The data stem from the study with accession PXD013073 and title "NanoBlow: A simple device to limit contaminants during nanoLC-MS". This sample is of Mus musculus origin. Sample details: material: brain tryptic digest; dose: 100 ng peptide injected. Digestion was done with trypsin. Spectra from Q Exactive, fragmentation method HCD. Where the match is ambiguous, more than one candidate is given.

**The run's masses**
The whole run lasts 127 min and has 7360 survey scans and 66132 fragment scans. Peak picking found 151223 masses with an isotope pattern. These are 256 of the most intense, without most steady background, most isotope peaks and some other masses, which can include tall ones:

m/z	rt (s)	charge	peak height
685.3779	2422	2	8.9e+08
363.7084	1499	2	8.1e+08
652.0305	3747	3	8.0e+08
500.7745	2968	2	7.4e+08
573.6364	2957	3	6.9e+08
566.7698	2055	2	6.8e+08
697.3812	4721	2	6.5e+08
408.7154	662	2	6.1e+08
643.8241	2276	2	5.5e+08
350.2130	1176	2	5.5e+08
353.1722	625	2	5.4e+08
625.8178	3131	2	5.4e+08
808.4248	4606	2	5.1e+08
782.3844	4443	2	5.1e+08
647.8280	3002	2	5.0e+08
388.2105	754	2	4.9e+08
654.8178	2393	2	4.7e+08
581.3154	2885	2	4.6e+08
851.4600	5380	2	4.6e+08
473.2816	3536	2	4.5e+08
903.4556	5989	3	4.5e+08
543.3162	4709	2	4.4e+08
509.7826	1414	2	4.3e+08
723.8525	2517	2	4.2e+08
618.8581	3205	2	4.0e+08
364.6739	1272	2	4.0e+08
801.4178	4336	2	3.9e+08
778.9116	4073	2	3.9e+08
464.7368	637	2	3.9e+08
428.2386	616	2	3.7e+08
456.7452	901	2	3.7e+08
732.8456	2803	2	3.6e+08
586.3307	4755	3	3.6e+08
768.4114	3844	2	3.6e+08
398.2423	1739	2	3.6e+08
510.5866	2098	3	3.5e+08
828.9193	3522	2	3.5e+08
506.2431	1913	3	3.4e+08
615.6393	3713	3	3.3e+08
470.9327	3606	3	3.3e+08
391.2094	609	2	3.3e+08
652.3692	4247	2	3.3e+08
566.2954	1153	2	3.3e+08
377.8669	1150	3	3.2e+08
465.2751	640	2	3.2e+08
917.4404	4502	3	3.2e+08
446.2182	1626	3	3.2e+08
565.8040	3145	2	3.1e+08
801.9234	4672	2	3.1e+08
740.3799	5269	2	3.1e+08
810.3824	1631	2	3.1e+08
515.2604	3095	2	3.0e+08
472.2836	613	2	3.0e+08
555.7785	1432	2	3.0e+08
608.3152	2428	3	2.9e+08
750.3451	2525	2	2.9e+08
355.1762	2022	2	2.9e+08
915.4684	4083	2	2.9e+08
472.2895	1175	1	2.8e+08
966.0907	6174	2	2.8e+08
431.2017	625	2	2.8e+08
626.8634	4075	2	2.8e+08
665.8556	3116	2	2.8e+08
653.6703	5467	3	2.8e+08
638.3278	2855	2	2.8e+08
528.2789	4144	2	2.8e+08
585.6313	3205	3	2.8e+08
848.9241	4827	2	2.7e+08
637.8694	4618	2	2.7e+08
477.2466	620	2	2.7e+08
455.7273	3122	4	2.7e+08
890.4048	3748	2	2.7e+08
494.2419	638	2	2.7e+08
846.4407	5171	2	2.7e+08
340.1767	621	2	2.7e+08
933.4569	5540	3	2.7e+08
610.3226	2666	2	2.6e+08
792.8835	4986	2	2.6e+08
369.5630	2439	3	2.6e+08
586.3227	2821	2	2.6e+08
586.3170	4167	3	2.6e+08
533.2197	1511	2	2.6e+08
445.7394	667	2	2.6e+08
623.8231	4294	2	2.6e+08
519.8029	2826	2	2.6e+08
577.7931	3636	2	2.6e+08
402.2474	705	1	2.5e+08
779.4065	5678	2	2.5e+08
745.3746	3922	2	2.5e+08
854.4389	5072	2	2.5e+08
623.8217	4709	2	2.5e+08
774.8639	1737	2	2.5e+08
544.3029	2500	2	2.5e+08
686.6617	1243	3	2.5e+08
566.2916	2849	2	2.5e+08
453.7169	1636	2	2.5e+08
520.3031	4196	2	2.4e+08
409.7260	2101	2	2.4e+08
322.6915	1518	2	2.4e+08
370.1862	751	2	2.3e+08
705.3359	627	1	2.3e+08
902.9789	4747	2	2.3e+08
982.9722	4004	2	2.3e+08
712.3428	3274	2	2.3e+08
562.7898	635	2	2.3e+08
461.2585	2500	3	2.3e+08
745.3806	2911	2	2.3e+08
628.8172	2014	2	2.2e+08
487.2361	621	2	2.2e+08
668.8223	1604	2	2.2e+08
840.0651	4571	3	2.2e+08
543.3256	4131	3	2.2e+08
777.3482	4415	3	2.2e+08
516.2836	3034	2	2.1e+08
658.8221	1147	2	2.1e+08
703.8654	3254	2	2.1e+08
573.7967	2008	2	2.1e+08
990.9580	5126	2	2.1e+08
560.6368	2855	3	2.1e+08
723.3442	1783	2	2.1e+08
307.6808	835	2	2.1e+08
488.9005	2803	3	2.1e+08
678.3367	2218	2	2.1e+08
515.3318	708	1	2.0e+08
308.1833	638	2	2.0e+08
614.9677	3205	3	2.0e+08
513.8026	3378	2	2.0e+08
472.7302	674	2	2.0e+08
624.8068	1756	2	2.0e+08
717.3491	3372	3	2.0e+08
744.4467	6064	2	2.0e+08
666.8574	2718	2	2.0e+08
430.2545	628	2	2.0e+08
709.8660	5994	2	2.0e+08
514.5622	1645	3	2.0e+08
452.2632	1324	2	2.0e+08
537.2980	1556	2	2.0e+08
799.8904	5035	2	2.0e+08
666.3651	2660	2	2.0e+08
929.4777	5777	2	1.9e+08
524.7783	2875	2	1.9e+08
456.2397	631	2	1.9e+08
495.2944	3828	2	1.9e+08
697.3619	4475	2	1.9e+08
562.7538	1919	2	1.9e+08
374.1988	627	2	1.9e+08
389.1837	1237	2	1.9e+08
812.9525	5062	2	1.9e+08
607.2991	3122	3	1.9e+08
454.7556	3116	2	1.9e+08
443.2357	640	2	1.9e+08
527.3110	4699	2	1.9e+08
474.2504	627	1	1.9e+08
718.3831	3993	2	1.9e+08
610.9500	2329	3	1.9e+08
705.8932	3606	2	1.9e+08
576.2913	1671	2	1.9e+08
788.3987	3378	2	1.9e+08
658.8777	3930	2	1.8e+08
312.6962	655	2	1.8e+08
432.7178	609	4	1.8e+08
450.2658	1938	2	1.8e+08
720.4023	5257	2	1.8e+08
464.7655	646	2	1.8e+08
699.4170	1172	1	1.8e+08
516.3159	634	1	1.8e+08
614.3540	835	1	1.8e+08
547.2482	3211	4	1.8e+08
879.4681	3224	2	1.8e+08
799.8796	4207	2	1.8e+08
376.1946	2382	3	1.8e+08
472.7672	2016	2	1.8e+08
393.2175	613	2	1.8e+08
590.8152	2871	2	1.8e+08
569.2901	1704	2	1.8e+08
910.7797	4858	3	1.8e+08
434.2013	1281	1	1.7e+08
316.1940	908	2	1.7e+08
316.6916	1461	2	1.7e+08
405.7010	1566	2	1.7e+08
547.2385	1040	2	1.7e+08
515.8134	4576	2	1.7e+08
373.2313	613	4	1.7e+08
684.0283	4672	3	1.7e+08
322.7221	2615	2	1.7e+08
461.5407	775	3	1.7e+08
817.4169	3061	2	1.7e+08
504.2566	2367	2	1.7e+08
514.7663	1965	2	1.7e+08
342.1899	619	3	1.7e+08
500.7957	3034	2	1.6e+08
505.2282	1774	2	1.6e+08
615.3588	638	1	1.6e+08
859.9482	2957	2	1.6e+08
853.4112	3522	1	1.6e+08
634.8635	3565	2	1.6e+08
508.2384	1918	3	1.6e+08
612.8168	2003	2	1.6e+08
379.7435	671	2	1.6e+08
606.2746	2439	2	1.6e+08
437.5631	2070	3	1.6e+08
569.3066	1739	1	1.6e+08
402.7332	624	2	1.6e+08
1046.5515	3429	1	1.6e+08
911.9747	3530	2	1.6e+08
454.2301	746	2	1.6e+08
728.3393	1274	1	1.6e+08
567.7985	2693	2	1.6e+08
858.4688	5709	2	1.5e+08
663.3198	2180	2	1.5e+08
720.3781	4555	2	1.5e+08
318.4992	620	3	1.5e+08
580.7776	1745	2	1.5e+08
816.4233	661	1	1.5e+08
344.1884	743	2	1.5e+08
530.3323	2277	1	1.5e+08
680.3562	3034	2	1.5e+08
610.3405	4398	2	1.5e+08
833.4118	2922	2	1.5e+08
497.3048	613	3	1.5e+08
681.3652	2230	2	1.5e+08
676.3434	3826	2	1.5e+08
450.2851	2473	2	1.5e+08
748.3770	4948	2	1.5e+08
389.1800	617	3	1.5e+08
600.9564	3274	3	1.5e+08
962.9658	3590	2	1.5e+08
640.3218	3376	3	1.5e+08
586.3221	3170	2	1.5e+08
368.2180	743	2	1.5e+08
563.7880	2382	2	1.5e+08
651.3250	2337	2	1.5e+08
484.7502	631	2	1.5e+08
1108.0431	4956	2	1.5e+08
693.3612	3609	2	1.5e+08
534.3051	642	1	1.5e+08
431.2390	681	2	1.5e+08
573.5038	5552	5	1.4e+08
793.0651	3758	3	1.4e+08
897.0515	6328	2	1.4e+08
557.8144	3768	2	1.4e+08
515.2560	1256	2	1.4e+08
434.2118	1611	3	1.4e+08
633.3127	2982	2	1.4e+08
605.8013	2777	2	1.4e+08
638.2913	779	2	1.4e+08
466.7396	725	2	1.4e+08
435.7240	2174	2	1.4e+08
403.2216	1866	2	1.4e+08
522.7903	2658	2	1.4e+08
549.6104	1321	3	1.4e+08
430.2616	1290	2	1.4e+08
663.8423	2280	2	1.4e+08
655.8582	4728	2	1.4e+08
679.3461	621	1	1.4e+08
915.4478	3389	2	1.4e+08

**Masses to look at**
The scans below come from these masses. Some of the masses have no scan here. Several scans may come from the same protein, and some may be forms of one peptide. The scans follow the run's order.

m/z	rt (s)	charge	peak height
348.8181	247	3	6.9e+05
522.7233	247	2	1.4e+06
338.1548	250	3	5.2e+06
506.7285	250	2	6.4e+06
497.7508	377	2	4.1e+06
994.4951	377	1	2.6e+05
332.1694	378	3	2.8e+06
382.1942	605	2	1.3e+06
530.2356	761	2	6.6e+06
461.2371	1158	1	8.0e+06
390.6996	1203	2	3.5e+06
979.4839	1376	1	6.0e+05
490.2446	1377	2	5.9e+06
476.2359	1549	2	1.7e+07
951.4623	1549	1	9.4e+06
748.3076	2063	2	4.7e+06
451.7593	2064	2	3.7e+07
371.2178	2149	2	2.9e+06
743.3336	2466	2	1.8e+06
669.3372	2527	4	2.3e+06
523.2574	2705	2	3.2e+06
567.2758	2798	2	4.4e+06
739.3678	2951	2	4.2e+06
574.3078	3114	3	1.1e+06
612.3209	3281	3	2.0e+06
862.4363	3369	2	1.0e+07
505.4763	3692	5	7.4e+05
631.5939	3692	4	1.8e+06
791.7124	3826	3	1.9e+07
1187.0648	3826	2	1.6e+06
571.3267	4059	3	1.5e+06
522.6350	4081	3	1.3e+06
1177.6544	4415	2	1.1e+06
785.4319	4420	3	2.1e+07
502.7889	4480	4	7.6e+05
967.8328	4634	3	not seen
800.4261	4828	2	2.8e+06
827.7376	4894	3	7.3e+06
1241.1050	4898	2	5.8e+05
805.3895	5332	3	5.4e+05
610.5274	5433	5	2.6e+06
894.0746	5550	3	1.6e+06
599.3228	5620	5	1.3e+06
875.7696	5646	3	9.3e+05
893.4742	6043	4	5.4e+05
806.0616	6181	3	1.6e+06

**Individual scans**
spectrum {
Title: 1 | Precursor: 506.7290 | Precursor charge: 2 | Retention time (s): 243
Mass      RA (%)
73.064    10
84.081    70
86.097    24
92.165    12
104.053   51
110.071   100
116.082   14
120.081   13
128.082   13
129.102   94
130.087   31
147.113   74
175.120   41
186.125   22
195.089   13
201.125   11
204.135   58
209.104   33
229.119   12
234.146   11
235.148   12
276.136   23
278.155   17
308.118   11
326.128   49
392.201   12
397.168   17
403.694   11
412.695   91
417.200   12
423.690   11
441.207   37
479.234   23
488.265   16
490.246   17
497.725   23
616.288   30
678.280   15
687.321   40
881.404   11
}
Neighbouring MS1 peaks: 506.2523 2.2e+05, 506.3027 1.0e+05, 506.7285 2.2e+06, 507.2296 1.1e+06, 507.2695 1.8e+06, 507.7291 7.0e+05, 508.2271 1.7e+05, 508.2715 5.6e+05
Ions assigned: y1 +K (147.11); y2 +G (204.14); y4 +GM (392.20); y5 +S (479.23); y6 +H (616.29); y7 +A (687.32); y8(2+) +H (412.70); y9 +G (881.40); y9(2+) (441.21); b3 +MGH (326.13); b4 +A (397.17); b7 +HSG (678.28); y1-H2O (129.10); y1-NH3 (130.09); y2-H2O (186.13); y8-H2O(2+) (403.69); b3-H2O (308.12); precursor-H2O(2+) (497.73); int. GH (195.09); int. HA (209.10); imm(K-NH3) (84.08); imm(M) (104.05); imm(H) (110.07)
Sequences that fit:
1. MGHAHSGMGK [99%]

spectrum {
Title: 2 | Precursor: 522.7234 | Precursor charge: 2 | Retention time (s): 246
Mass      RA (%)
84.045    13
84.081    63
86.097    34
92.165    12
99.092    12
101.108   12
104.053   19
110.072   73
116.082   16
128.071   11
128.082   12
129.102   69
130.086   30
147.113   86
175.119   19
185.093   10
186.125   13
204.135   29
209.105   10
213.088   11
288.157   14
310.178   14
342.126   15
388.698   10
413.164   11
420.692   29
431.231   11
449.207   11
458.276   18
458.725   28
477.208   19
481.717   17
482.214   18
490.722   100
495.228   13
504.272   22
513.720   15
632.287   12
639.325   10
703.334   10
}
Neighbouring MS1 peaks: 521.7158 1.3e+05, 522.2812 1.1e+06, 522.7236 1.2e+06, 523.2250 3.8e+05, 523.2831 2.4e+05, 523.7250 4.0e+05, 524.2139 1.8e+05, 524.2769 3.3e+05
Ions assigned: y1 +K (147.11); y2 +G (204.14); y5 +SGM(+15.99) (495.23); y6 +H (632.29); y8(2+) +HA (420.69); y9(2+) +G (449.21); b3 +M(+15.99)GH (342.13); b4 +A (413.16); y1-H2O (129.10); y1-NH3 (130.09); y2-H2O (186.13); y5-CH4SO (431.23); y7-CH4SO (639.33); y8-CH4SO(2+) (388.70); precursor-CH4SO(2+) (490.72); precursor-H2O(2+) (513.72); imm(K-NH3) (84.08); imm(K) (101.11); imm(M) (104.05); imm(H) (110.07)
Sequences that fit:
1. M(+15.99)GHAHSGM(+15.99)GK [99%]

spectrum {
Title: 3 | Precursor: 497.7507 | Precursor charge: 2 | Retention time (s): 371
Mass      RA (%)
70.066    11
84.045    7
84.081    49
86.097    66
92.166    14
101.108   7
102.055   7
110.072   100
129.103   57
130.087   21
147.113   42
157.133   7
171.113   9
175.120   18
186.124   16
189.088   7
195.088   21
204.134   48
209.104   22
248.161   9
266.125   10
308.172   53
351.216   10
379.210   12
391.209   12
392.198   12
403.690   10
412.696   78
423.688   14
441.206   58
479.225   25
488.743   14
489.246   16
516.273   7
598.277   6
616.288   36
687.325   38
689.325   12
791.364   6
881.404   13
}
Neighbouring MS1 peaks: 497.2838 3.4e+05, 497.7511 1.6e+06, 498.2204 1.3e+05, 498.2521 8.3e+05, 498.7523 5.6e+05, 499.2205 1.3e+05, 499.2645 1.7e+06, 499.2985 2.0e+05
Ions assigned: y1 +K (147.11); y2 +G (204.13); y4 +GM (392.20); y5 +S (479.23); y6 +H (616.29); y7 +A (687.33); y8(2+) +H (412.70); y9 +G (881.40); y9(2+) (441.21); b2 +IG (171.11); b3 +H (308.17); b4 +A (379.21); b5 +H (516.27); b8 +SGM (791.36); y1-H2O (129.10); y1-NH3 (130.09); y2-H2O (186.12); y6-H2O (598.28); y8-H2O(2+) (403.69); a4 (351.22); precursor-H2O(2+) (488.74); int. GH (195.09); int. HA (209.10); int. GHA (266.13); imm(K-NH3) (84.08); imm(L/I) (86.10); imm(K) (101.11); imm(H) (110.07); precursor-H2O(2+) iso1 (489.25)
Sequences that fit:
1. IGHAHSGMGK [99%]

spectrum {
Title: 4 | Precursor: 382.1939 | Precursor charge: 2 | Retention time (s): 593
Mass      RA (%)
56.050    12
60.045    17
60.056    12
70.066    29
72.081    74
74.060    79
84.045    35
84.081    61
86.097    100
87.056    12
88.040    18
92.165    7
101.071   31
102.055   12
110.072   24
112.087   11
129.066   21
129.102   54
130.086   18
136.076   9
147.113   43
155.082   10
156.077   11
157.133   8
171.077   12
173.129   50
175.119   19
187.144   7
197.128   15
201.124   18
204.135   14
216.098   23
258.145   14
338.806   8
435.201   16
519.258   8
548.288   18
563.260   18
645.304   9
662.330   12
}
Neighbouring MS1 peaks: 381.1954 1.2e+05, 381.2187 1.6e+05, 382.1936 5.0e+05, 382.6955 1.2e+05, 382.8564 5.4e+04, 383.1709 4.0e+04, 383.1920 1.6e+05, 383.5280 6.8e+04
Ions assigned: nothing assigned
Sequences that fit: not identified

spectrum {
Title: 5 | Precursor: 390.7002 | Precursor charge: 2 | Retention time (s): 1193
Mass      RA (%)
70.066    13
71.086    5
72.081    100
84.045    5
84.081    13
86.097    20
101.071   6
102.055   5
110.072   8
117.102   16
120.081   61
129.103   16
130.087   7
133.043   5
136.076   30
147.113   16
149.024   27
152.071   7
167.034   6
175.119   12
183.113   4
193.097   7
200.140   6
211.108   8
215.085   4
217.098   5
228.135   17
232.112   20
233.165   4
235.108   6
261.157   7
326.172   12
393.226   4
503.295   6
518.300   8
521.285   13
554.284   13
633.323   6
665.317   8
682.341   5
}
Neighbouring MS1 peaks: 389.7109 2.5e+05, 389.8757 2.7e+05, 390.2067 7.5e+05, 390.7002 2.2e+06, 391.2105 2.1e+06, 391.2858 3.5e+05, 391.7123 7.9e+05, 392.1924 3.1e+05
Ions assigned: y1 +K (147.11); y2 +N (261.16); y5 +SGL (518.30); y6 +D (633.32); y1-H2O (129.10); y1-NH3 (130.09); a2 (235.11); imm(K-NH3) (84.08); imm(L/I) (86.10); imm(F) (120.08)
Sequences that fit:
1. FDSGLNK [98%]

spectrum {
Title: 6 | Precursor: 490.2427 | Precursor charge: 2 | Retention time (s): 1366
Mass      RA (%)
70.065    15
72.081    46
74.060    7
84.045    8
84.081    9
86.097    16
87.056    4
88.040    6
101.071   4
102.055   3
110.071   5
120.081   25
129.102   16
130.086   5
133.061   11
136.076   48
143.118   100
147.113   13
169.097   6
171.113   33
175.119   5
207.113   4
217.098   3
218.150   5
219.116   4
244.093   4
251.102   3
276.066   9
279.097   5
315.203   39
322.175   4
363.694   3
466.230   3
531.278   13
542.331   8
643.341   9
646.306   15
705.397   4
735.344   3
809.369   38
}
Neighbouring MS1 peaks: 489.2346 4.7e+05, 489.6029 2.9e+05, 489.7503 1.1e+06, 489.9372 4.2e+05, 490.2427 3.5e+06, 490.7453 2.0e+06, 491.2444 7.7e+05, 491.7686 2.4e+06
Ions assigned: y1 +K (147.11); y2 +A (218.15); y3 +P (315.20); y5 +TD (531.28); y6 +D (646.31); y7 +Y (809.37); b2 +AV (171.11); y1-H2O (129.10); y1-NH3 (130.09); a2 (143.12); int. PA (169.10); int. YD-CO (251.10); int. YD (279.10); imm(P) (70.07); imm(V) (72.08); imm(T) (74.06); imm(K-NH3) (84.08); imm(D) (88.04); imm(Y) (136.08)
Sequences that fit:
1. AVYDTDPAK [99%]

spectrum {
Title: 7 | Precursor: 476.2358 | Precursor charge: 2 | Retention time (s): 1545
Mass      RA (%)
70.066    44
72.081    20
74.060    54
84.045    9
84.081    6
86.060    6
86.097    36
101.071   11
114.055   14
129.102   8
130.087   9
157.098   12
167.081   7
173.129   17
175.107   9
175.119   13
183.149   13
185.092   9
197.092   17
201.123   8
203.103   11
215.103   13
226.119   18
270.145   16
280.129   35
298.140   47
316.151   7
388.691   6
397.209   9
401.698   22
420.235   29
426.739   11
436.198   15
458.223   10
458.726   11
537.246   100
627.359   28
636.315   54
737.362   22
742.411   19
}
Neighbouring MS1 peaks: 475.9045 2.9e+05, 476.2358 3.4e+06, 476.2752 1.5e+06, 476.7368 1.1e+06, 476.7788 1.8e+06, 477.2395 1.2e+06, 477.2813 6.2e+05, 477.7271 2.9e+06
Ions assigned: y1 +R (175.12); y3 +C(+57.02)T (436.20); y4 +T (537.25); y5 +V (636.32); y6 +T (737.36); b1 +(+42.01)-A (114.06); b2 +T (215.10); b3 +T (316.15); b2-H2O (197.09); b3-H2O (298.14); b4-H2O (397.21); a1 (86.06); int. TV-CO (173.13); int. TT-CO (175.11); int. TT-H2O (185.09); int. TV (201.12); int. TT (203.10); imm(V) (72.08); imm(T) (74.06)
Sequences that fit:
1. (+42.01)-ATTVTC(+57.02)TR [99%]

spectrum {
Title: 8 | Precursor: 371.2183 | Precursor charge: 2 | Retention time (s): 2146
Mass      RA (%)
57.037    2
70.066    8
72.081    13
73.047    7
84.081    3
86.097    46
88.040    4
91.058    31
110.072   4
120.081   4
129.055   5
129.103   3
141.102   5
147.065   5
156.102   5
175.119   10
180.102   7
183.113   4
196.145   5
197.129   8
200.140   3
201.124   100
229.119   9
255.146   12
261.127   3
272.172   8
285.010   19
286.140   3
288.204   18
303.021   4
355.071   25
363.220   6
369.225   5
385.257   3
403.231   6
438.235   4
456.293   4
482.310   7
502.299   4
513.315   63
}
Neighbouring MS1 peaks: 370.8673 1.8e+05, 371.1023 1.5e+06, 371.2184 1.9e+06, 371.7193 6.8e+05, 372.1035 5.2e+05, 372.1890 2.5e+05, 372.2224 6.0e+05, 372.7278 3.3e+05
Ions assigned: y1 +R (175.12); y2 +P (272.17); y3 +I (385.26); y4 +A (456.29); y5 +G (513.32); b2 +DI (229.12); b3 +G (286.14); y2-NH3 (255.15); a1 (88.04); a2 (201.12); imm(P) (70.07); imm(L/I) (86.10)
Sequences that fit:
1. DIGAIPR [98%]

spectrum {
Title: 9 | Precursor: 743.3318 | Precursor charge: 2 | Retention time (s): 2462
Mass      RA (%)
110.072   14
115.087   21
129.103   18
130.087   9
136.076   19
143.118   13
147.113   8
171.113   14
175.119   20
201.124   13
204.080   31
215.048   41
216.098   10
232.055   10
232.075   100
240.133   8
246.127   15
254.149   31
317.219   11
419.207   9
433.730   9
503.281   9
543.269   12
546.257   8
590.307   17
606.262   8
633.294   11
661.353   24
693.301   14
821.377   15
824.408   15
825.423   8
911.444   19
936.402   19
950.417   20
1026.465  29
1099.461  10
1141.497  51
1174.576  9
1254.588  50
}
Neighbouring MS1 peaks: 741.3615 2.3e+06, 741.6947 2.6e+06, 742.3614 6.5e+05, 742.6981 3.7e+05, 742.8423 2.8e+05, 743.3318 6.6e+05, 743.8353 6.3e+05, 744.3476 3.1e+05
Ions assigned: y1 +K (147.11); y3 +GL (317.22); y5 +GE (503.28); y6 +S (590.31); y7 +A (661.35); y8 +Y (824.41); y9 +S (911.44); y10 +D (1026.47); y11 +D (1141.50); y12 +L (1254.59); b2 +AC(+57.02) (232.08); y1-H2O (129.10); y1-NH3 (130.09); a2 (204.08); int. GL-CO (143.12); int. GL (171.11); int. ASG (216.10); imm(Y) (136.08)
Sequences that fit:
1. AC(+57.02)LDDSYASGEGLK [99%]

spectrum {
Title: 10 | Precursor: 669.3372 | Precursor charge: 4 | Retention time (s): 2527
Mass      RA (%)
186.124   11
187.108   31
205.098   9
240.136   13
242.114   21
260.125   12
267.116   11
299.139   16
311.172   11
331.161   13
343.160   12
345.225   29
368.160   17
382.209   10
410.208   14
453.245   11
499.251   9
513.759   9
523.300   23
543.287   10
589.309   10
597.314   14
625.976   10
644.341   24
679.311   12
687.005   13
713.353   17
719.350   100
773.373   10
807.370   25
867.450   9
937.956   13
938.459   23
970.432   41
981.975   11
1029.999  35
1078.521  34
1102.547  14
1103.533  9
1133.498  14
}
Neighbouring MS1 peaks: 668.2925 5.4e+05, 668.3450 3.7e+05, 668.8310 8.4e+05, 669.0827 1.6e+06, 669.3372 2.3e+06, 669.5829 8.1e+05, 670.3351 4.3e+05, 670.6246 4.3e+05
Ions assigned: nothing assigned
Sequences that fit: unassigned

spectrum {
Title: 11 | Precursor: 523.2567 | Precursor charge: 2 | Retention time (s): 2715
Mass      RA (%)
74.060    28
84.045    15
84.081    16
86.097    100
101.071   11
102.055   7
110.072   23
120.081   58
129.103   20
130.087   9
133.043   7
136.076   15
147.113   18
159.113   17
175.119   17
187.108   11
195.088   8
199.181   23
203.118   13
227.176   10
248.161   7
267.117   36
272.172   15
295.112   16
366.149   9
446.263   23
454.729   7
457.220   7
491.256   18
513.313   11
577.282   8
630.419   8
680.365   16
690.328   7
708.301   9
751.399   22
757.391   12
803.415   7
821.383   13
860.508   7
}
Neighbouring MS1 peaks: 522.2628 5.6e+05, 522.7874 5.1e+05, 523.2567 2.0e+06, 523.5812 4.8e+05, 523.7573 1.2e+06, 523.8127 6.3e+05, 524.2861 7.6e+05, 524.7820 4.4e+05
Ions assigned: y1 +K (147.11); y2 +T (248.16); y4 +PT (446.26); y6 +SF (680.37); y7 +A (751.40); b2 +M(+15.99)F (295.11); b3 +A (366.15); y1-H2O (129.10); y1-NH3 (130.09); a2 (267.12); precursor-CH4SO(2+) (491.26); imm(T) (74.06); imm(K-NH3) (84.08); imm(F) (120.08)
Sequences that fit:
1. M(+15.99)FASFPTTK [99%]

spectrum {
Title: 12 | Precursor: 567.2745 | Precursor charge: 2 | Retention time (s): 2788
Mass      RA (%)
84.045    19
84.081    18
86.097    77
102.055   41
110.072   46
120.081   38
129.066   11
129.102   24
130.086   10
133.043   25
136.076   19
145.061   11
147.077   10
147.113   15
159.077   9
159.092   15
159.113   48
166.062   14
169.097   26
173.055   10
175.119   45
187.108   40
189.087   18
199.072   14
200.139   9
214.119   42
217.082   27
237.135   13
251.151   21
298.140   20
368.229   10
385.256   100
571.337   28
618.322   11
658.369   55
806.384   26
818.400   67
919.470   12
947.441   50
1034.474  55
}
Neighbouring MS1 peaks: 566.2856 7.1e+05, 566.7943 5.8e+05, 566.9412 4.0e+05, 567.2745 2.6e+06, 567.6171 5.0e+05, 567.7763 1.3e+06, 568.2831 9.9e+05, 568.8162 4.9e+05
Ions assigned: y1 +R (175.12); y3 +PI (385.26); y4 +W (571.34); y5 +S (658.37); y6 +C(+57.02) (818.40); y7 +E (947.44); y8 +S (1034.47); b2 +VS (187.11); y3-NH3 (368.23); b2-H2O (169.10); b3-H2O (298.14); a2 (159.11); int. SE-CO (189.09); int. SE-H2O (199.07); int. SE (217.08); imm(E-H2O) (84.05); imm(L/I) (86.10); imm(E) (102.06); imm(C(cam)) (133.04); imm(W) (159.09)
Sequences that fit:
1. VSEC(+57.02)SWPIR [99%]

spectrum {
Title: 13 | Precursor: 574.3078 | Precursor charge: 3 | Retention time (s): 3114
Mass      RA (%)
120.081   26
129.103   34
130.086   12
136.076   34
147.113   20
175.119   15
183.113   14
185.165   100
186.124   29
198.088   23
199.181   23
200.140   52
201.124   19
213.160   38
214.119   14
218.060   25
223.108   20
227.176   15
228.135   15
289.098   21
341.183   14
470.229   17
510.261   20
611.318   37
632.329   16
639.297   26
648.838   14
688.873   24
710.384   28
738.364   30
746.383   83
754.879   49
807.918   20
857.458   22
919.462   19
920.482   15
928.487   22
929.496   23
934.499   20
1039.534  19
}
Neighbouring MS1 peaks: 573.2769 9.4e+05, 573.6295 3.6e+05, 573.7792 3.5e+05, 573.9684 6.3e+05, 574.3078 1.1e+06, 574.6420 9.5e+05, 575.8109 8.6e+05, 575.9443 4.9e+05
Ions assigned: y1 +K (147.11); y4 +AYE (510.26); y5 +E (639.30); y6 +V (738.36); y9 +TSL (1039.53); y11(2+) +KE (648.84); y13(2+) +PD (754.88); b2 +VL (213.16); y1-H2O (129.10); y1-NH3 (130.09); y8-H2O (920.48); a2 (185.17); int. PDK (341.18); int. PDKE (470.23); imm(Y) (136.08)
Sequences that fit:
1. VLPDKETSLVEAYEK [99%]

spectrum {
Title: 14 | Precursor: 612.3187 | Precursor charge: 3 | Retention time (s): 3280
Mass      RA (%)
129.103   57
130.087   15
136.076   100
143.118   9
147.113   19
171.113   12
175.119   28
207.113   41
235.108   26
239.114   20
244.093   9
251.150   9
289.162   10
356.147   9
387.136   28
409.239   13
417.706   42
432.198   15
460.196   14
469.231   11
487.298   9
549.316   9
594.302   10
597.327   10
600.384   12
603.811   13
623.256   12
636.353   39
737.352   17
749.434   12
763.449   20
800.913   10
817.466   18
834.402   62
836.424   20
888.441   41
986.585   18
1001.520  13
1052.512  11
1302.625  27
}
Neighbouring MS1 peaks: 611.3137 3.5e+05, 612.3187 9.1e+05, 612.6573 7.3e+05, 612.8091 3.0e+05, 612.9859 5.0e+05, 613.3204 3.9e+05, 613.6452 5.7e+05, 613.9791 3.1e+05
Ions assigned: y1 +K (147.11); y6 (737.35); y7 +P (834.40); y7(2+) (417.71); y11 (1302.63); y14(2+) +GLK (800.91); y15(2+) +A (836.42); b2 +YA (235.11); b8 (888.44); b9 +L (1001.52); y1-H2O (129.10); y1-NH3 (130.09); a2 (207.11); int. GL-CO (143.12); int. GL (171.11); int. PEE (356.15); int. PEEL (469.23); imm(Y) (136.08)
Sequences that fit:
1. YAGLKPEELPTC(+57.02)ESLK [90%]

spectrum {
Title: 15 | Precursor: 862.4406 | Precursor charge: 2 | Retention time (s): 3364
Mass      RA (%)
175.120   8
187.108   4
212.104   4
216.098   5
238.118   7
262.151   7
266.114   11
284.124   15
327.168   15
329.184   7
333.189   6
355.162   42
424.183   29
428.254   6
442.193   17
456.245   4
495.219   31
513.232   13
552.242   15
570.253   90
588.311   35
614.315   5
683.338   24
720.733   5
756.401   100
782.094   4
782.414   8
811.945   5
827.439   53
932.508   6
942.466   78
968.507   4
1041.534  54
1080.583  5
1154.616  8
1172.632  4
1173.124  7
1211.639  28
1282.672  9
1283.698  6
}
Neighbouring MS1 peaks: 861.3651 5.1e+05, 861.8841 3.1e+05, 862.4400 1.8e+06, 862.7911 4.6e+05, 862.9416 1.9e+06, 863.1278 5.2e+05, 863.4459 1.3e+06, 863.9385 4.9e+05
Ions assigned: y1 +R (175.12); y2 +S (262.15); y3 +A (333.19); y6 +PSA (588.31); y8 +PA (756.40); y9 +A (827.44); y10 +D (942.47); y11 +V (1041.53); y12 +L (1154.62); y13 +G (1211.64); y14 +A (1282.67); b3 +(-17.03)-QTA (284.12); b4 +A (355.16); b5 +S (442.19); b6 +A (513.23); b7 +G (570.25); b8 +L (683.34); b9 +V (782.41); b3-H2O (266.11); b5-H2O (424.18); b6-H2O (495.22); b7-H2O (552.24); a4 (327.17); int. SAG (216.10); int. SAGL (329.18)
Sequences that fit:
1. (-17.03)-QTAASAGLVDAPAPSAASR [99%]

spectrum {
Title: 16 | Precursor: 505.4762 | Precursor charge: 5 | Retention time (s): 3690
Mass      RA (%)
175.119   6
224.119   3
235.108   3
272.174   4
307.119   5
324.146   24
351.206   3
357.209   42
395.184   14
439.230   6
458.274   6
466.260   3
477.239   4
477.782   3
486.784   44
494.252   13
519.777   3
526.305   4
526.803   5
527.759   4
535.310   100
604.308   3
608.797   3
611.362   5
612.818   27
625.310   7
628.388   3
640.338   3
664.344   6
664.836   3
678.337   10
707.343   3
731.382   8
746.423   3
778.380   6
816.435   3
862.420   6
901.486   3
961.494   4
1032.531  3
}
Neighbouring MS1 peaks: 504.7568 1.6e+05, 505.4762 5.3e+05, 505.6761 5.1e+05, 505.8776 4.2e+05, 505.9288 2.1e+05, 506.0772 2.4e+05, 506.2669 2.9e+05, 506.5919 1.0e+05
Ions assigned: y1 +R (175.12); y2 +P (272.17); y5 +SLR (628.39); y8(2+) +SSI (458.27); y9(2+) +G (486.78); y10(2+) +P (535.31); y10(3+) (357.21); b2 +WH (324.15); b3 +A (395.18); b4 +V (494.25); b8(2+) (477.24); b11(2+) +TLG (612.82); b12(2+) +M (678.34); y5-NH3 (611.36); y9-H2O(2+) (477.78); y10-H2O(2+) (526.31); b11-NH3(2+) (604.31); a4 (466.26); y10-H2O(2+) iso1 (526.80)
Sequences that fit:
1. WHAVPPQHTLGMVPGSSISLRPR [99%]

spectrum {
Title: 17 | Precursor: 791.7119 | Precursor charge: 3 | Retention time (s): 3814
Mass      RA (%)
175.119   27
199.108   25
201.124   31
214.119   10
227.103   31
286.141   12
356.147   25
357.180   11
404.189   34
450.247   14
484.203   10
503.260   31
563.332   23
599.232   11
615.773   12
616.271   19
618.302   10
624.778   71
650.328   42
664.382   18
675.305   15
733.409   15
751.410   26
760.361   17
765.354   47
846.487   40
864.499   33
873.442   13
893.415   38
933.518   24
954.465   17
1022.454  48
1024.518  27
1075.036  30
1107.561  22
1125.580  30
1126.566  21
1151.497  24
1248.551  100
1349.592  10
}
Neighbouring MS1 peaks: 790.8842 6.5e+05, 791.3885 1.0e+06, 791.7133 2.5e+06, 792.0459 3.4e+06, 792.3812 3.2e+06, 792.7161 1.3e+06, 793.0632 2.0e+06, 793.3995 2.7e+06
Ions assigned: y1 +R (175.12); y3 +ND (404.19); y4 +V (503.26); y5 +F (650.33); y6 +D (765.35); y7 +Q (893.42); y8 +E (1022.45); y9 +E (1151.50); y10 +P (1248.55); y10(2+) (624.78); y11 +T (1349.59); y11(2+) (675.31); b5 (450.25); b6 +L (563.33); b7 +T (664.38); b8 +S (751.41); b9 +I (864.50); b10 +C(+57.02) (1024.52); b11 +T (1125.58); y10-H2O(2+) (615.77); y10-NH3(2+) (616.27); b8-H2O (733.41); b9-H2O (846.49); b11-H2O (1107.56); int. TP (199.11); int. SI (201.12); int. VN (214.12); int. PE (227.10); int. PEE (356.15); int. PEEQ (484.20); int. PEEQD (599.23)
Sequences that fit:
1. ALGAHLTSIC(+57.02)TPEEQDFVNDR [99%]

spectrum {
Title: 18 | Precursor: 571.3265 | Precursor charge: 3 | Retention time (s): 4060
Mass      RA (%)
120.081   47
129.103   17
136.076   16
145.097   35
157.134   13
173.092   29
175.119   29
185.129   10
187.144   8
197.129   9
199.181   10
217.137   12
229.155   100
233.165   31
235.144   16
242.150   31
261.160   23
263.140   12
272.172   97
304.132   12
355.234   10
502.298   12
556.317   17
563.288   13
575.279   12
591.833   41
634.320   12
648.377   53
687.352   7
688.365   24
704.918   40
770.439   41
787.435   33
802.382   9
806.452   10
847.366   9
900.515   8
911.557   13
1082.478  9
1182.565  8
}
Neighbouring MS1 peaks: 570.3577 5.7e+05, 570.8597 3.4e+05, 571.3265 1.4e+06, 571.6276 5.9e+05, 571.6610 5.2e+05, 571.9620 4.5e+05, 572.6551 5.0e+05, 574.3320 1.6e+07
Ions assigned: y1 +R (175.12); y4 +VVE (502.30); y9(2+) (556.32); y10(2+) +A (591.83); y11(2+) +L (648.38); y12(2+) +L (704.92); y13(2+) +M (770.44); b2 +TA (173.09); b3 +M (304.13); a2 (145.10)
Sequences that fit:
1. TAMLLALQRPDVVER [99%]

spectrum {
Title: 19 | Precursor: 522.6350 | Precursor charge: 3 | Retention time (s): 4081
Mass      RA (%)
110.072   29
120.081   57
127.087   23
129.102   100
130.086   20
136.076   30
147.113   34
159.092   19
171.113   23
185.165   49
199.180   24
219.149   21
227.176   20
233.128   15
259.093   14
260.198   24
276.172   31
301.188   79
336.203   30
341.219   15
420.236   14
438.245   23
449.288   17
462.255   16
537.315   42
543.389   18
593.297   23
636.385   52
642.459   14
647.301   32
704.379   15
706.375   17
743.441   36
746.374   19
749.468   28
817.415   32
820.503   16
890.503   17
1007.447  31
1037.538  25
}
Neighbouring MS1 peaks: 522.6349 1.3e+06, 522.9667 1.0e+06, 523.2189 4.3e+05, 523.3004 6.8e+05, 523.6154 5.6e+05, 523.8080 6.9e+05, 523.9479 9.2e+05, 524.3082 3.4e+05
Ions assigned: y1 +K (147.11); y3 +PG (301.19); y4 +H (438.25); y5 +V (537.32); y6 +V (636.39); y7 +I (749.47); y8 +A (820.50); b6 (647.30); b7 +V (746.37); b8 +A (817.42); y1-H2O (129.10); y1-NH3 (130.09); y4-H2O (420.24); a2 (171.11); int. VVH (336.20); int. IVVH (449.29); imm(H) (110.07); imm(Y) (136.08)
Sequences that fit:
1. TPYLGDVAIVVHPGK [99%]

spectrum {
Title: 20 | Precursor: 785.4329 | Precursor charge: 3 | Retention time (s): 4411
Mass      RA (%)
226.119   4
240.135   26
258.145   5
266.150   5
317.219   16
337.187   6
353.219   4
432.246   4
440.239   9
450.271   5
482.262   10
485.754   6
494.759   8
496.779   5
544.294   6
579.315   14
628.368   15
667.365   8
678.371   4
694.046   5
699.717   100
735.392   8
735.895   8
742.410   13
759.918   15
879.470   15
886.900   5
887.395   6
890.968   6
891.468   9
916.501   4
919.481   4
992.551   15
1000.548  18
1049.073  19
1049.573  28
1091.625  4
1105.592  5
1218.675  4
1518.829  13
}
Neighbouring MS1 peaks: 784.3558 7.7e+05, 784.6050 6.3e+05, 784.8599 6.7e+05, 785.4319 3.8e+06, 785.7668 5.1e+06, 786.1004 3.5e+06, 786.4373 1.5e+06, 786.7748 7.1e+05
Ions assigned: y3 +GIK (317.22); y4 +D (432.25); y6 +PV (628.37); y7 +N (742.41); y8 +H (879.47); y8(2+) (440.24); y9 +I (992.55); y9(2+) (496.78); y10 +V (1091.63); y14 (1518.83); y14(2+) (759.92); y17(2+) +ALE (916.50); y19(2+) +PA (1000.55); y20(2+) +P (1049.07); y20(3+) (699.72); b3 +GSL (258.15); b3-H2O (240.14); b4-H2O (337.19); int. PQ (226.12); int. PPA (266.15); int. PAAL (353.22); int. PPAAL (450.27); int. PAALE (482.26); int. PPAALE (579.32); y20(2+) iso1 (1049.57)
Sequences that fit:
1. GSLPPAALEPQTTVIHNPVDGIK [99%]

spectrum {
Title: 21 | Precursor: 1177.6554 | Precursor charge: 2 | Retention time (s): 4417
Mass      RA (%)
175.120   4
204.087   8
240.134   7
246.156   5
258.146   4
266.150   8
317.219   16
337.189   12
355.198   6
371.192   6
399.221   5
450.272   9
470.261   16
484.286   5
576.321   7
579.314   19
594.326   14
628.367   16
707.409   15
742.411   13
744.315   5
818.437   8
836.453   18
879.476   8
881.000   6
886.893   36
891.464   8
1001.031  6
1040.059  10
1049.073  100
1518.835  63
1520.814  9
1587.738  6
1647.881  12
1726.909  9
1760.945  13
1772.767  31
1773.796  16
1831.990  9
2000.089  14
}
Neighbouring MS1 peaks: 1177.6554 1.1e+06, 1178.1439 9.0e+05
Same neutral mass as scan 20, at another charge and at about the same time. Recurring here: that scan's b3, y3, y6, y7, y8, y14 and y20(2+).
Ions assigned: y3 +GIK (317.22); y6 +PVD (628.37); y7 +N (742.41); y8 +H (879.48); y14 (1518.84); y15 +E (1647.88); y16 +L (1760.95); y17 +A (1831.99); y19 +PA (2000.09); y20(2+) +P (1049.07); b3 +GSL (258.15); b4 +P (355.20); b7 +PAA (594.33); b8 +L (707.41); b9 +E (836.45); b17 (1726.91); y20-H2O(2+) (1040.06); b3-H2O (240.13); b4-H2O (337.19); b7-H2O (576.32); b9-H2O (818.44); int. PPA (266.15); int. PPAAL (450.27); int. PPAALE (579.31)
Sequences that fit:
1. GSLPPAALEPQTTVIHNPVDGIK [90%]

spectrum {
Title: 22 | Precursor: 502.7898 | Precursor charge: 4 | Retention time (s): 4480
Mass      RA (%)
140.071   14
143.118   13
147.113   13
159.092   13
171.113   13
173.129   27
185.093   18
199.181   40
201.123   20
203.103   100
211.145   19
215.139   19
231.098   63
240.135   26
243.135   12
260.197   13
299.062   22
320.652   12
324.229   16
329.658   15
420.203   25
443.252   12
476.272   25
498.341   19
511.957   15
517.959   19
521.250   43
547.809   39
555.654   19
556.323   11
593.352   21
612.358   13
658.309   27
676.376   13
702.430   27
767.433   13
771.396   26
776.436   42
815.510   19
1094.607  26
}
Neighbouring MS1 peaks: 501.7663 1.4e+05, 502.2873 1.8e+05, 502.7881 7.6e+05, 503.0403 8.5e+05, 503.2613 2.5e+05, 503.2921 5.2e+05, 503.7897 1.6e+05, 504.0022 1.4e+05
Ions assigned: y4 (420.20); y5 +T (521.25); y6 +H (658.31); y6(2+) (329.66); y7 +L (771.40); y10 +PLL (1094.61); y10(2+) (547.81); y12(2+) +EK (676.38); y14(2+) +SL (776.44); y14(3+) (517.96); y15(3+) +L (555.65); y16(3+) +I (593.35); b2 +TE (231.10); y6-H2O(2+) (320.65); y14-H2O(2+) (767.43); a2 (203.10); int. LS-CO (173.13); int. LS (201.12); int. PL (211.15); int. EI-CO (215.14); int. EI (243.14); int. PLL (324.23); int. EILS (443.25)
Sequences that fit:
1. TEILSLEKPLLLHTGMGR [99%]

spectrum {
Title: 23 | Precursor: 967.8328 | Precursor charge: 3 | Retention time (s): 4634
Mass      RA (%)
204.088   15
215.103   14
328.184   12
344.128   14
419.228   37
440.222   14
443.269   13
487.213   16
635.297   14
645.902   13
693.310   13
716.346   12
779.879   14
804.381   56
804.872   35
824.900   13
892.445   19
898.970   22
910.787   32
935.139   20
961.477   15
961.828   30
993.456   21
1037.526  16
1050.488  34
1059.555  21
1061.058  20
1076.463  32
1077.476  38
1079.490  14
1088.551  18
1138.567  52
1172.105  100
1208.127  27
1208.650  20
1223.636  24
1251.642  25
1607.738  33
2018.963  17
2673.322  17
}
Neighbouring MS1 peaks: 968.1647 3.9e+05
Ions assigned: y4 (419.23); y6 +TD (635.30); y10 (1037.53); y11 +T (1138.57); y22(2+) (1172.11); y26(3+) (910.79); b5 (487.21); precursor-H2O(3+) (961.48)
Sequences that fit:
1. VANDSAPEHALRPGFLSTFALATDQGSK as its M+1 isotope [25%]

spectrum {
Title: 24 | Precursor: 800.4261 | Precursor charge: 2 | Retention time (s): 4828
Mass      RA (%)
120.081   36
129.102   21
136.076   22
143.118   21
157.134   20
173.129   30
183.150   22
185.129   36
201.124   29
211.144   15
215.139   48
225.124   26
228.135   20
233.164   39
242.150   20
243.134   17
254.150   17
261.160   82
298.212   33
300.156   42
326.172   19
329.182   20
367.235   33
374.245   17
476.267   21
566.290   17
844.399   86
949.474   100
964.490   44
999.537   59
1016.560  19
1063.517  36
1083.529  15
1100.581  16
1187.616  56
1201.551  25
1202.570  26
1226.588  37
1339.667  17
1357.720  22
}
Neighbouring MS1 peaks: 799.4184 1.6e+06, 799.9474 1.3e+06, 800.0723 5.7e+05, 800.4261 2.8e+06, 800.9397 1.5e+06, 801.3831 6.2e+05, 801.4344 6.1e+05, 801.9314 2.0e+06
Ions assigned: y9 (949.47); y10 +N (1063.52); y11 +Y (1226.59); y12 +I (1339.67); b2 +LF (261.16); b3 +I (374.25); a2 (233.16); imm(F) (120.08); imm(Y) (136.08)
Sequences that fit:
1. LFIYNPSSGEFLGR [90%]

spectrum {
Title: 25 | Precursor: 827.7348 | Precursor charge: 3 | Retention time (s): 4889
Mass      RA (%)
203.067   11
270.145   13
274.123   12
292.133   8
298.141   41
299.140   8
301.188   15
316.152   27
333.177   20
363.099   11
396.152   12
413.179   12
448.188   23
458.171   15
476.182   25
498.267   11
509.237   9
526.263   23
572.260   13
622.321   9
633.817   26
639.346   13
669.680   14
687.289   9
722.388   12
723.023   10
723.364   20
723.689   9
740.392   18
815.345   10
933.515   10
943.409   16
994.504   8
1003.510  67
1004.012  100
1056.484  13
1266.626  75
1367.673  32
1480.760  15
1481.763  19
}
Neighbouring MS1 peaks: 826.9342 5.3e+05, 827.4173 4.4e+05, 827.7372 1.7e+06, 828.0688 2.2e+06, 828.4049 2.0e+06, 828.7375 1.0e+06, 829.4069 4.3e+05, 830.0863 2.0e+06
Ions assigned: y4 (572.26); y5 +D (687.29); y6 +Q (815.35); y7 +Q (943.41); y8 +L (1056.48); y10 +PL (1266.63); y10(2+) (633.82); y11 +T (1367.67); y12 +L (1480.76); y18(2+) (1003.51); b2 +N(+0.98)S (203.07); b3 +L (316.15); b4 +C(+57.02) (476.18); y18-H2O(2+) (994.50); b3-H2O (298.14); b4-H2O (458.17); a4 (448.19); int. LC(+57.02) (274.12); int. PSGGN (413.18); int. PSGGNI (526.26); y18(2+) iso1 (1004.01); y12 iso1 (1481.76)
Sequences that fit:
1. N(+0.98)SLC(+57.02)PSGGNILTPLLQQDC(+57.02)HQK [98%]

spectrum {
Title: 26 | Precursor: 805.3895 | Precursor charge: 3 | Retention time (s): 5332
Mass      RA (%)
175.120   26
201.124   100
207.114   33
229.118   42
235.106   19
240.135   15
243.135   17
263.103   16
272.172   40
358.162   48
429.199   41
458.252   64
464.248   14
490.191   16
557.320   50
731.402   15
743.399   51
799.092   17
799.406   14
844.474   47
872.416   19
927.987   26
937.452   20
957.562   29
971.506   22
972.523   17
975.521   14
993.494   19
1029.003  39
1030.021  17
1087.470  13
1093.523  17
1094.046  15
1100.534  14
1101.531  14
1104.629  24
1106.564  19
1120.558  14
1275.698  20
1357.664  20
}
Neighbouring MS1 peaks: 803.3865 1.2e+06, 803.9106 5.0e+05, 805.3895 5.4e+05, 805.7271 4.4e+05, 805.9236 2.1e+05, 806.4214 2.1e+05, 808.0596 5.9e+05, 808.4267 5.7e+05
Ions assigned: y1 +R (175.12); y2 +P (272.17); y3 +W (458.25); y4 +V (557.32); y5 +W (743.40); y7 +DL (971.51); y10 +EQE (1357.66); y13(2+) +EEK (872.42); y15(2+) +LE (993.49); y16(2+) +A (1029.00); y17(2+) +E (1093.52); b2 +DL (229.12); b3 +E (358.16); b4 +A (429.20); a2 (201.12); int. LE (243.14)
Sequences that fit:
1. DLEALEEEKEQEDLWVWPR [99%]

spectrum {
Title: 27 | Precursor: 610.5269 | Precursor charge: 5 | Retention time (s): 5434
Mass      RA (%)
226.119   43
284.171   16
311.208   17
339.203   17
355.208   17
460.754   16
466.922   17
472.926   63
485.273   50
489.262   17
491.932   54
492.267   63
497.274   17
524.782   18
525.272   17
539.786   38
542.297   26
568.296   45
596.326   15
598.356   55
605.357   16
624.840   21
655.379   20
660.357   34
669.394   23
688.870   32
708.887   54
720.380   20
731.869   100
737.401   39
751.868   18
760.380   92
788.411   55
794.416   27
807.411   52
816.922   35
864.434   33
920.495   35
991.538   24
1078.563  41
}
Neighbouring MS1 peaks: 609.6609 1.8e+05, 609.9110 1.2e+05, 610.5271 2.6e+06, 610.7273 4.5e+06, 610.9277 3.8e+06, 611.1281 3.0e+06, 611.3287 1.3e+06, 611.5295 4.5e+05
Ions assigned: y2 +HK (284.17); y3 +A (355.21); y4 +H (492.27); y5 +L (605.36); y6 +D (720.38); y7 +S (807.41); y8 +L (920.50); y8(2+) (460.75); y9 +A (991.54); y10 +S (1078.56); y10(2+) (539.79); y11(2+) +L (596.33); y13(2+) +GA (660.36); y14(2+) +P (708.89); y14(3+) (472.93); b5 (542.30); b6 +L (655.38); b15(2+) (760.38); b16(2+) +L (816.92); b3-NH3 (339.20); b5-NH3 (525.27); b15-NH3(2+) (751.87); int. PGA (226.12); int. PGALSA (497.27)
Sequences that fit:
1. (+57.02)-KVADALANAAGHLDDLPGALSALSDLHAHK [40%]
2. KVADALANAAGH(+57.02)LDDLPGALSALSDLHAHK [30%]
The fragments leave the site open.

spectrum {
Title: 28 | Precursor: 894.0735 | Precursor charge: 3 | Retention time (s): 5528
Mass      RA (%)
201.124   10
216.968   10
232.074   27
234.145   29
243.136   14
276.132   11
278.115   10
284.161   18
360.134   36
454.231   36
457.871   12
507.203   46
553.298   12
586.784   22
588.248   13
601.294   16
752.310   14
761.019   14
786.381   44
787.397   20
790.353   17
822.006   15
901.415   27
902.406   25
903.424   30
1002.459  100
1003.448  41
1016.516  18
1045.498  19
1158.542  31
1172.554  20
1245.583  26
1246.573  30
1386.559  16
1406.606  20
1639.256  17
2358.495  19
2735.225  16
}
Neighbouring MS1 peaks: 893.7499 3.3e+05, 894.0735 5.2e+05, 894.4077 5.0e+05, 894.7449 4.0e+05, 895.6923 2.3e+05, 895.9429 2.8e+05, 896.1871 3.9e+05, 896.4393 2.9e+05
Ions assigned: y2 +SK (234.15); y4 +GY (454.23); y5 +F (601.29); y7 +AN (786.38); y8 +D (901.42); y9 +T (1002.46); y11 +GV (1158.54); y12 +S (1245.58); b2 +AC(+57.02) (232.07); b3 +Q (360.13); b4 +F (507.20); b7 +PVS (790.35); b8 +L (903.42); b9 +L (1016.52); int. SL (201.12); int. LE (243.14); int. QF (276.13); int. PVS (284.16)
Sequences that fit:
1. AC(+57.02)QFPVSLLEEC(+57.02)SGVTDANFGYSK as its M+1 isotope [80%]

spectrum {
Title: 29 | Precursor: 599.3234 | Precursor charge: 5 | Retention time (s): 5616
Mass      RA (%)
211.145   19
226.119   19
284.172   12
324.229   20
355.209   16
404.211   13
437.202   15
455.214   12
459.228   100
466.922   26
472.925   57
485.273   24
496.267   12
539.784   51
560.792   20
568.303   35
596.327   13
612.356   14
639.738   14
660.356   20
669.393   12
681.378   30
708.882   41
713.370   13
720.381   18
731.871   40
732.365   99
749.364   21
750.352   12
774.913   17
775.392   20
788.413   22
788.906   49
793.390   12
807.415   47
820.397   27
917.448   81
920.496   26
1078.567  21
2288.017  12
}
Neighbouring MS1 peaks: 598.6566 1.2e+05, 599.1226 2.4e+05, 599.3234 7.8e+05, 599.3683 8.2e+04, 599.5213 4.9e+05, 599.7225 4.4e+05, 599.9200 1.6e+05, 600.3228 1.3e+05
Ions assigned: y2 +HK (284.17); y3 +A (355.21); y6 +DLH (720.38); y7 +S (807.42); y7(2+) (404.21); y8 +L (920.50); y9(2+) +A (496.27); y10 +S (1078.57); y10(2+) (539.78); y11(2+) +L (596.33); y13(2+) +GA (660.36); y14(2+) +P (708.88); y14(3+) (472.93); y21(3+) (713.37); y23(3+) +N(+0.98)A (775.39); b5 (485.27); b7 +LA (669.39); b12(2+) (560.79); b15(2+) +LDD (732.37); b16(2+) +L (788.91); b2-NH3 (211.15); int. PGA (226.12)
Sequences that fit:
1. KVADALAN(+0.98)AAGHLDDLPGALSALSDLHAHK [55%]
2. KVADALANAAGHLDDLPGALSALSDLHAHK as its M+1 isotope [40%]
Deamidation and a 13C precursor both add about 1 Da.

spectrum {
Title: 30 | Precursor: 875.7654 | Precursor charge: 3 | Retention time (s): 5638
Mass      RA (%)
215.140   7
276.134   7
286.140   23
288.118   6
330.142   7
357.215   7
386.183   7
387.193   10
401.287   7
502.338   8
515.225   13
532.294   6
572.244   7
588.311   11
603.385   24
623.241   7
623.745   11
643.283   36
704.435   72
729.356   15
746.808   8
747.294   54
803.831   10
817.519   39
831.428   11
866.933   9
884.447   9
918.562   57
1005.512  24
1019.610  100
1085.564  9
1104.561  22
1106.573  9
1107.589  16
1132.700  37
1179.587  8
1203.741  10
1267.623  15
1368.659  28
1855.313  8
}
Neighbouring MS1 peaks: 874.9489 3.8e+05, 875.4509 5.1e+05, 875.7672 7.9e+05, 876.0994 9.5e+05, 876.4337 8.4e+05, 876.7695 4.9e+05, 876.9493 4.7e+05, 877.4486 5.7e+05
Ions assigned: y3 +ILR (401.29); y4 +T (502.34); y5 +T (603.39); y6 +T (704.44); y7 +L (817.52); y8 +T (918.56); y9 +T (1019.61); y10 +L (1132.70); y11 +A (1203.74); y18(2+) (1005.51); b3 +TFH (386.18); b4 +E (515.23); b6 +TL (729.36); b13(2+) (747.29); b14(2+) +L (803.83); int. TL (215.14); int. GSNA (330.14)
Sequences that fit:
1. TFHETLN(+0.98)C(+57.02)C(+57.02)GSNALTTLTTTILR [60%]
2. TFHETLNC(+57.02)C(+57.02)GSN(+0.98)ALTTLTTTILR [30%]
The fragments leave the site open.

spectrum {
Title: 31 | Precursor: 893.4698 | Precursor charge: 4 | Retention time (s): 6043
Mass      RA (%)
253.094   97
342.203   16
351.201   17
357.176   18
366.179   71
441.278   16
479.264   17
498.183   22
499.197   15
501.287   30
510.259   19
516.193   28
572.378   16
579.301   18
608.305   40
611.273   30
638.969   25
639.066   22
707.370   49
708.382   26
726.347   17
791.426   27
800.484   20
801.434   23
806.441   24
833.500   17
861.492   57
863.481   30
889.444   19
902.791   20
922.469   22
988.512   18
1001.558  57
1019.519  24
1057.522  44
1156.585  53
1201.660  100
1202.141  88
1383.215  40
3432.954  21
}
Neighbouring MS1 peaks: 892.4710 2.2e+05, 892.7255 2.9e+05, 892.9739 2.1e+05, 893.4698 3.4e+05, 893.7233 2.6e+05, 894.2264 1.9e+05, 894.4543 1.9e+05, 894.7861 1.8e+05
Ions assigned: y5 (572.38); y7 +VE (800.48); y21(2+) (1202.14); y25(2+) (1383.22); y25(3+) (922.47); y27(3+) +VV (988.51); b2 +DH (253.09); b3 +I (366.18); b4 +I (479.26); b5 +E (608.31); b6 +V (707.37); b7 +V (806.44); y6-H2O(2+) (342.20); b10-H2O (1019.52); b10-H2O(2+) (510.26)
Sequences that fit:
1. DHIIEVVGSSMPLIGDHQDEDKQ(+0.98)LIVELVVNK [35%]
2. DHIIEVVGSSMPLIGDHQ(+0.98)DEDKQLIVELVVNK [25%]
3. DHIIEVVGSSMPLIGDHQDEDKQLIVELVVNK as its M+1 isotope [20%]

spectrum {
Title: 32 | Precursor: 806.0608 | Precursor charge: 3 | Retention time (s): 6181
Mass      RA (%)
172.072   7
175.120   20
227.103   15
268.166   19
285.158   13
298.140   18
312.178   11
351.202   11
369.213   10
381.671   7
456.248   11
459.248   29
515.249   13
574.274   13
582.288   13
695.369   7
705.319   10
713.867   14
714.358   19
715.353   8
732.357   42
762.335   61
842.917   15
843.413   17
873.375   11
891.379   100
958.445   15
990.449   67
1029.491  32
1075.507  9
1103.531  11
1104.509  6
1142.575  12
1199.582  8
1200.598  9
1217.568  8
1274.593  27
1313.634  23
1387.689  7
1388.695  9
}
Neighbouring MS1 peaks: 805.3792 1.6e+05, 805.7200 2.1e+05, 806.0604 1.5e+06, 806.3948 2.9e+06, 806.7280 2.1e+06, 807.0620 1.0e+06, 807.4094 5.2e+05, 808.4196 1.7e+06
Ions assigned: y1 +R (175.12); y2 +H (312.18); y3 +F (459.25); y4 +D (574.27); y5 +M (705.32); y6 +G (762.34); y6(2+) (381.67); y7 +E (891.38); y8 +V (990.45); y9 +L (1103.53); y10 +N (1217.57); y11 +G (1274.59); y12 +L (1387.69); y15(2+) +PEA (842.92); b3 +PGL (268.17); b4 +T (369.21); b5 +S (456.25); b7 +FE (732.36); b9 +PE (958.45); b10 +A (1029.49); b11 +L (1142.58); b12 +G (1199.58); b13 +N (1313.63); y7-H2O (873.38); b4-H2O (351.20); int. GN (172.07); int. EP (227.10); int. LGN (285.16); int. PEA (298.14); int. PEALGN (582.29); y15(2+) iso1 (843.41); y12 iso1 (1388.70)
Sequences that fit:
1. PGLTSFEPEALGNLVEGMDFHR [99%]

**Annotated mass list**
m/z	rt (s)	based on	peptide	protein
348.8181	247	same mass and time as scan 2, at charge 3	M(+15.99)GHAHSGM(+15.99)GK	Syn1
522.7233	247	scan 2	M(+15.99)GHAHSGM(+15.99)GK	Syn1
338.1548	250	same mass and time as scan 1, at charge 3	MGHAHSGMGK	Syn1
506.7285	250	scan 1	MGHAHSGMGK	Syn1
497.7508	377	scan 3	IGHAHSGMGK	Syn2
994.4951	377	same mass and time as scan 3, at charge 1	IGHAHSGMGK	Syn2
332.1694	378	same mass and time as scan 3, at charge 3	IGHAHSGMGK	Syn2
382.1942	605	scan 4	not assigned	-
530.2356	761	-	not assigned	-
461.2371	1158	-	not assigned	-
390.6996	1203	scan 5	FDSGLNK	Atp1b3
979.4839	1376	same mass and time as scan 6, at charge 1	AVYDTDPAK	Gltp
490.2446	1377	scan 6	AVYDTDPAK	Gltp
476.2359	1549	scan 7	(+42.01)-ATTVTC(+57.02)TR	Camk2b
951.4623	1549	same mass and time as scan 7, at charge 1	(+42.01)-ATTVTC(+57.02)TR	Camk2b
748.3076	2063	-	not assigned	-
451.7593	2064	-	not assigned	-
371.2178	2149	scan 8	DIGAIPR	Dpysl5
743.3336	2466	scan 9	AC(+57.02)LDDSYASGEGLK	Iqsec1
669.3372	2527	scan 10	not assigned	-
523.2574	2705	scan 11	M(+15.99)FASFPTTK	Hba-a1
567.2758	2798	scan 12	VSEC(+57.02)SWPIR	Dnajc6
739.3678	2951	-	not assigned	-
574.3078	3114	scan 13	VLPDKETSLVEAYEK	Dpysl5
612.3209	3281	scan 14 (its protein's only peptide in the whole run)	YAGLKPEELPTC(+57.02)ESLK	Pgam2 (rests on one peptide)
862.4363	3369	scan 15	(-17.03)-QTAASAGLVDAPAPSAASR	Syn2
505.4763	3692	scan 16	WHAVPPQHTLGMVPGSSISLRPR	Cspg5
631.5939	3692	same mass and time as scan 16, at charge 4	WHAVPPQHTLGMVPGSSISLRPR	Cspg5
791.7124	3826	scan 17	ALGAHLTSIC(+57.02)TPEEQDFVNDR	Bcan
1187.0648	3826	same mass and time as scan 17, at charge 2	ALGAHLTSIC(+57.02)TPEEQDFVNDR	Bcan
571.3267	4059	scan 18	TAMLLALQRPDVVER	Abhd11
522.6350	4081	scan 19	TPYLGDVAIVVHPGK	Dpysl5
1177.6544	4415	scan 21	GSLPPAALEPQTTVIHNPVDGIK	Camk2b
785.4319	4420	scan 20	GSLPPAALEPQTTVIHNPVDGIK	Camk2b
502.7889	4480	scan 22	TEILSLEKPLLLHTGMGR	Nif3l1
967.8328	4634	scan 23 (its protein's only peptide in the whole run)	VANDSAPEHALRPGFLSTFALATDQGSK as its M+1 isotope (only a guess)	Lamtor3, if the peptide is right (rests on one peptide)
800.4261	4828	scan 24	LFIYNPSSGEFLGR	Atp1b3
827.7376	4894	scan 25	N(+0.98)SLC(+57.02)PSGGNILTPLLQQDC(+57.02)HQK	Cd81
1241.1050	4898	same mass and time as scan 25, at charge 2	N(+0.98)SLC(+57.02)PSGGNILTPLLQQDC(+57.02)HQK	Cd81
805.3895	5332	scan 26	DLEALEEEKEQEDLWVWPR	Bcan
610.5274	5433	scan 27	(+57.02)-KVADALANAAGHLDDLPGALSALSDLHAHK (only a guess)	Hba-a1, if the peptide is right
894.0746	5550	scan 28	AC(+57.02)QFPVSLLEEC(+57.02)SGVTDANFGYSK as its M+1 isotope (uncertain)	Atp1b3, if the peptide is right
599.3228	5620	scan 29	KVADALAN(+0.98)AAGHLDDLPGALSALSDLHAHK (uncertain)	Hba-a1
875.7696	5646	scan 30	TFHETLN(+0.98)C(+57.02)C(+57.02)GSNALTTLTTTILR (site uncertain)	Cd81
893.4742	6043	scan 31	DHIIEVVGSSMPLIGDHQDEDKQ(+0.98)LIVELVVNK (modification uncertain)	Syn1
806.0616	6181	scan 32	PGLTSFEPEALGNLVEGMDFHR	Camk2b

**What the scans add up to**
- Scans 1, 2 and 31: 2 peptides of Synapsin-1 (Syn1, O88935). These scans cover residues 270-279 and 382-413 of its 706 residues.
- Scans 3 and 15: 2 peptides of Synapsin-2 (Syn2, Q64332). These scans cover residues 94-112 and 271-280 of its 586 residues.
- Scans 5 and 24: 2 peptides of Sodium/potassium-transporting ATPase subunit beta-3 (Atp1b3, P97370). These scans cover residues 18-31 and 236-242 of its 278 residues. Scan 28 may belong here too.
- Scans 7, 20, 21 and 32: 3 peptides of Calcium/calmodulin-dependent protein kinase type II subunit beta (Camk2b, P28652). These scans cover residues 2-9, 370-392 and 439-460 of its 542 residues.
- Scans 8, 13 and 19: 3 peptides of Dihydropyrimidinase-related protein 5 (Dpysl5, Q9EQF6). These scans cover residues 101-115, 183-189 and 490-504 of its 564 residues.
- Scans 11 and 29: 2 peptides of Alpha globin 1 (Hba-a1, Q91VB8). These scans cover residues 33-41 and 62-91 of its 142 residues. Scan 27 may belong here too.
- Scans 17 and 26: 2 peptides of Brevican core protein (Bcan, Q61361). These scans cover residues 456-474 and 694-714 of its 883 residues.
- Scans 25 and 30: 2 peptides of CD81 antigen (Cd81, P35762). These scans cover residues 149-193 of its 236 residues.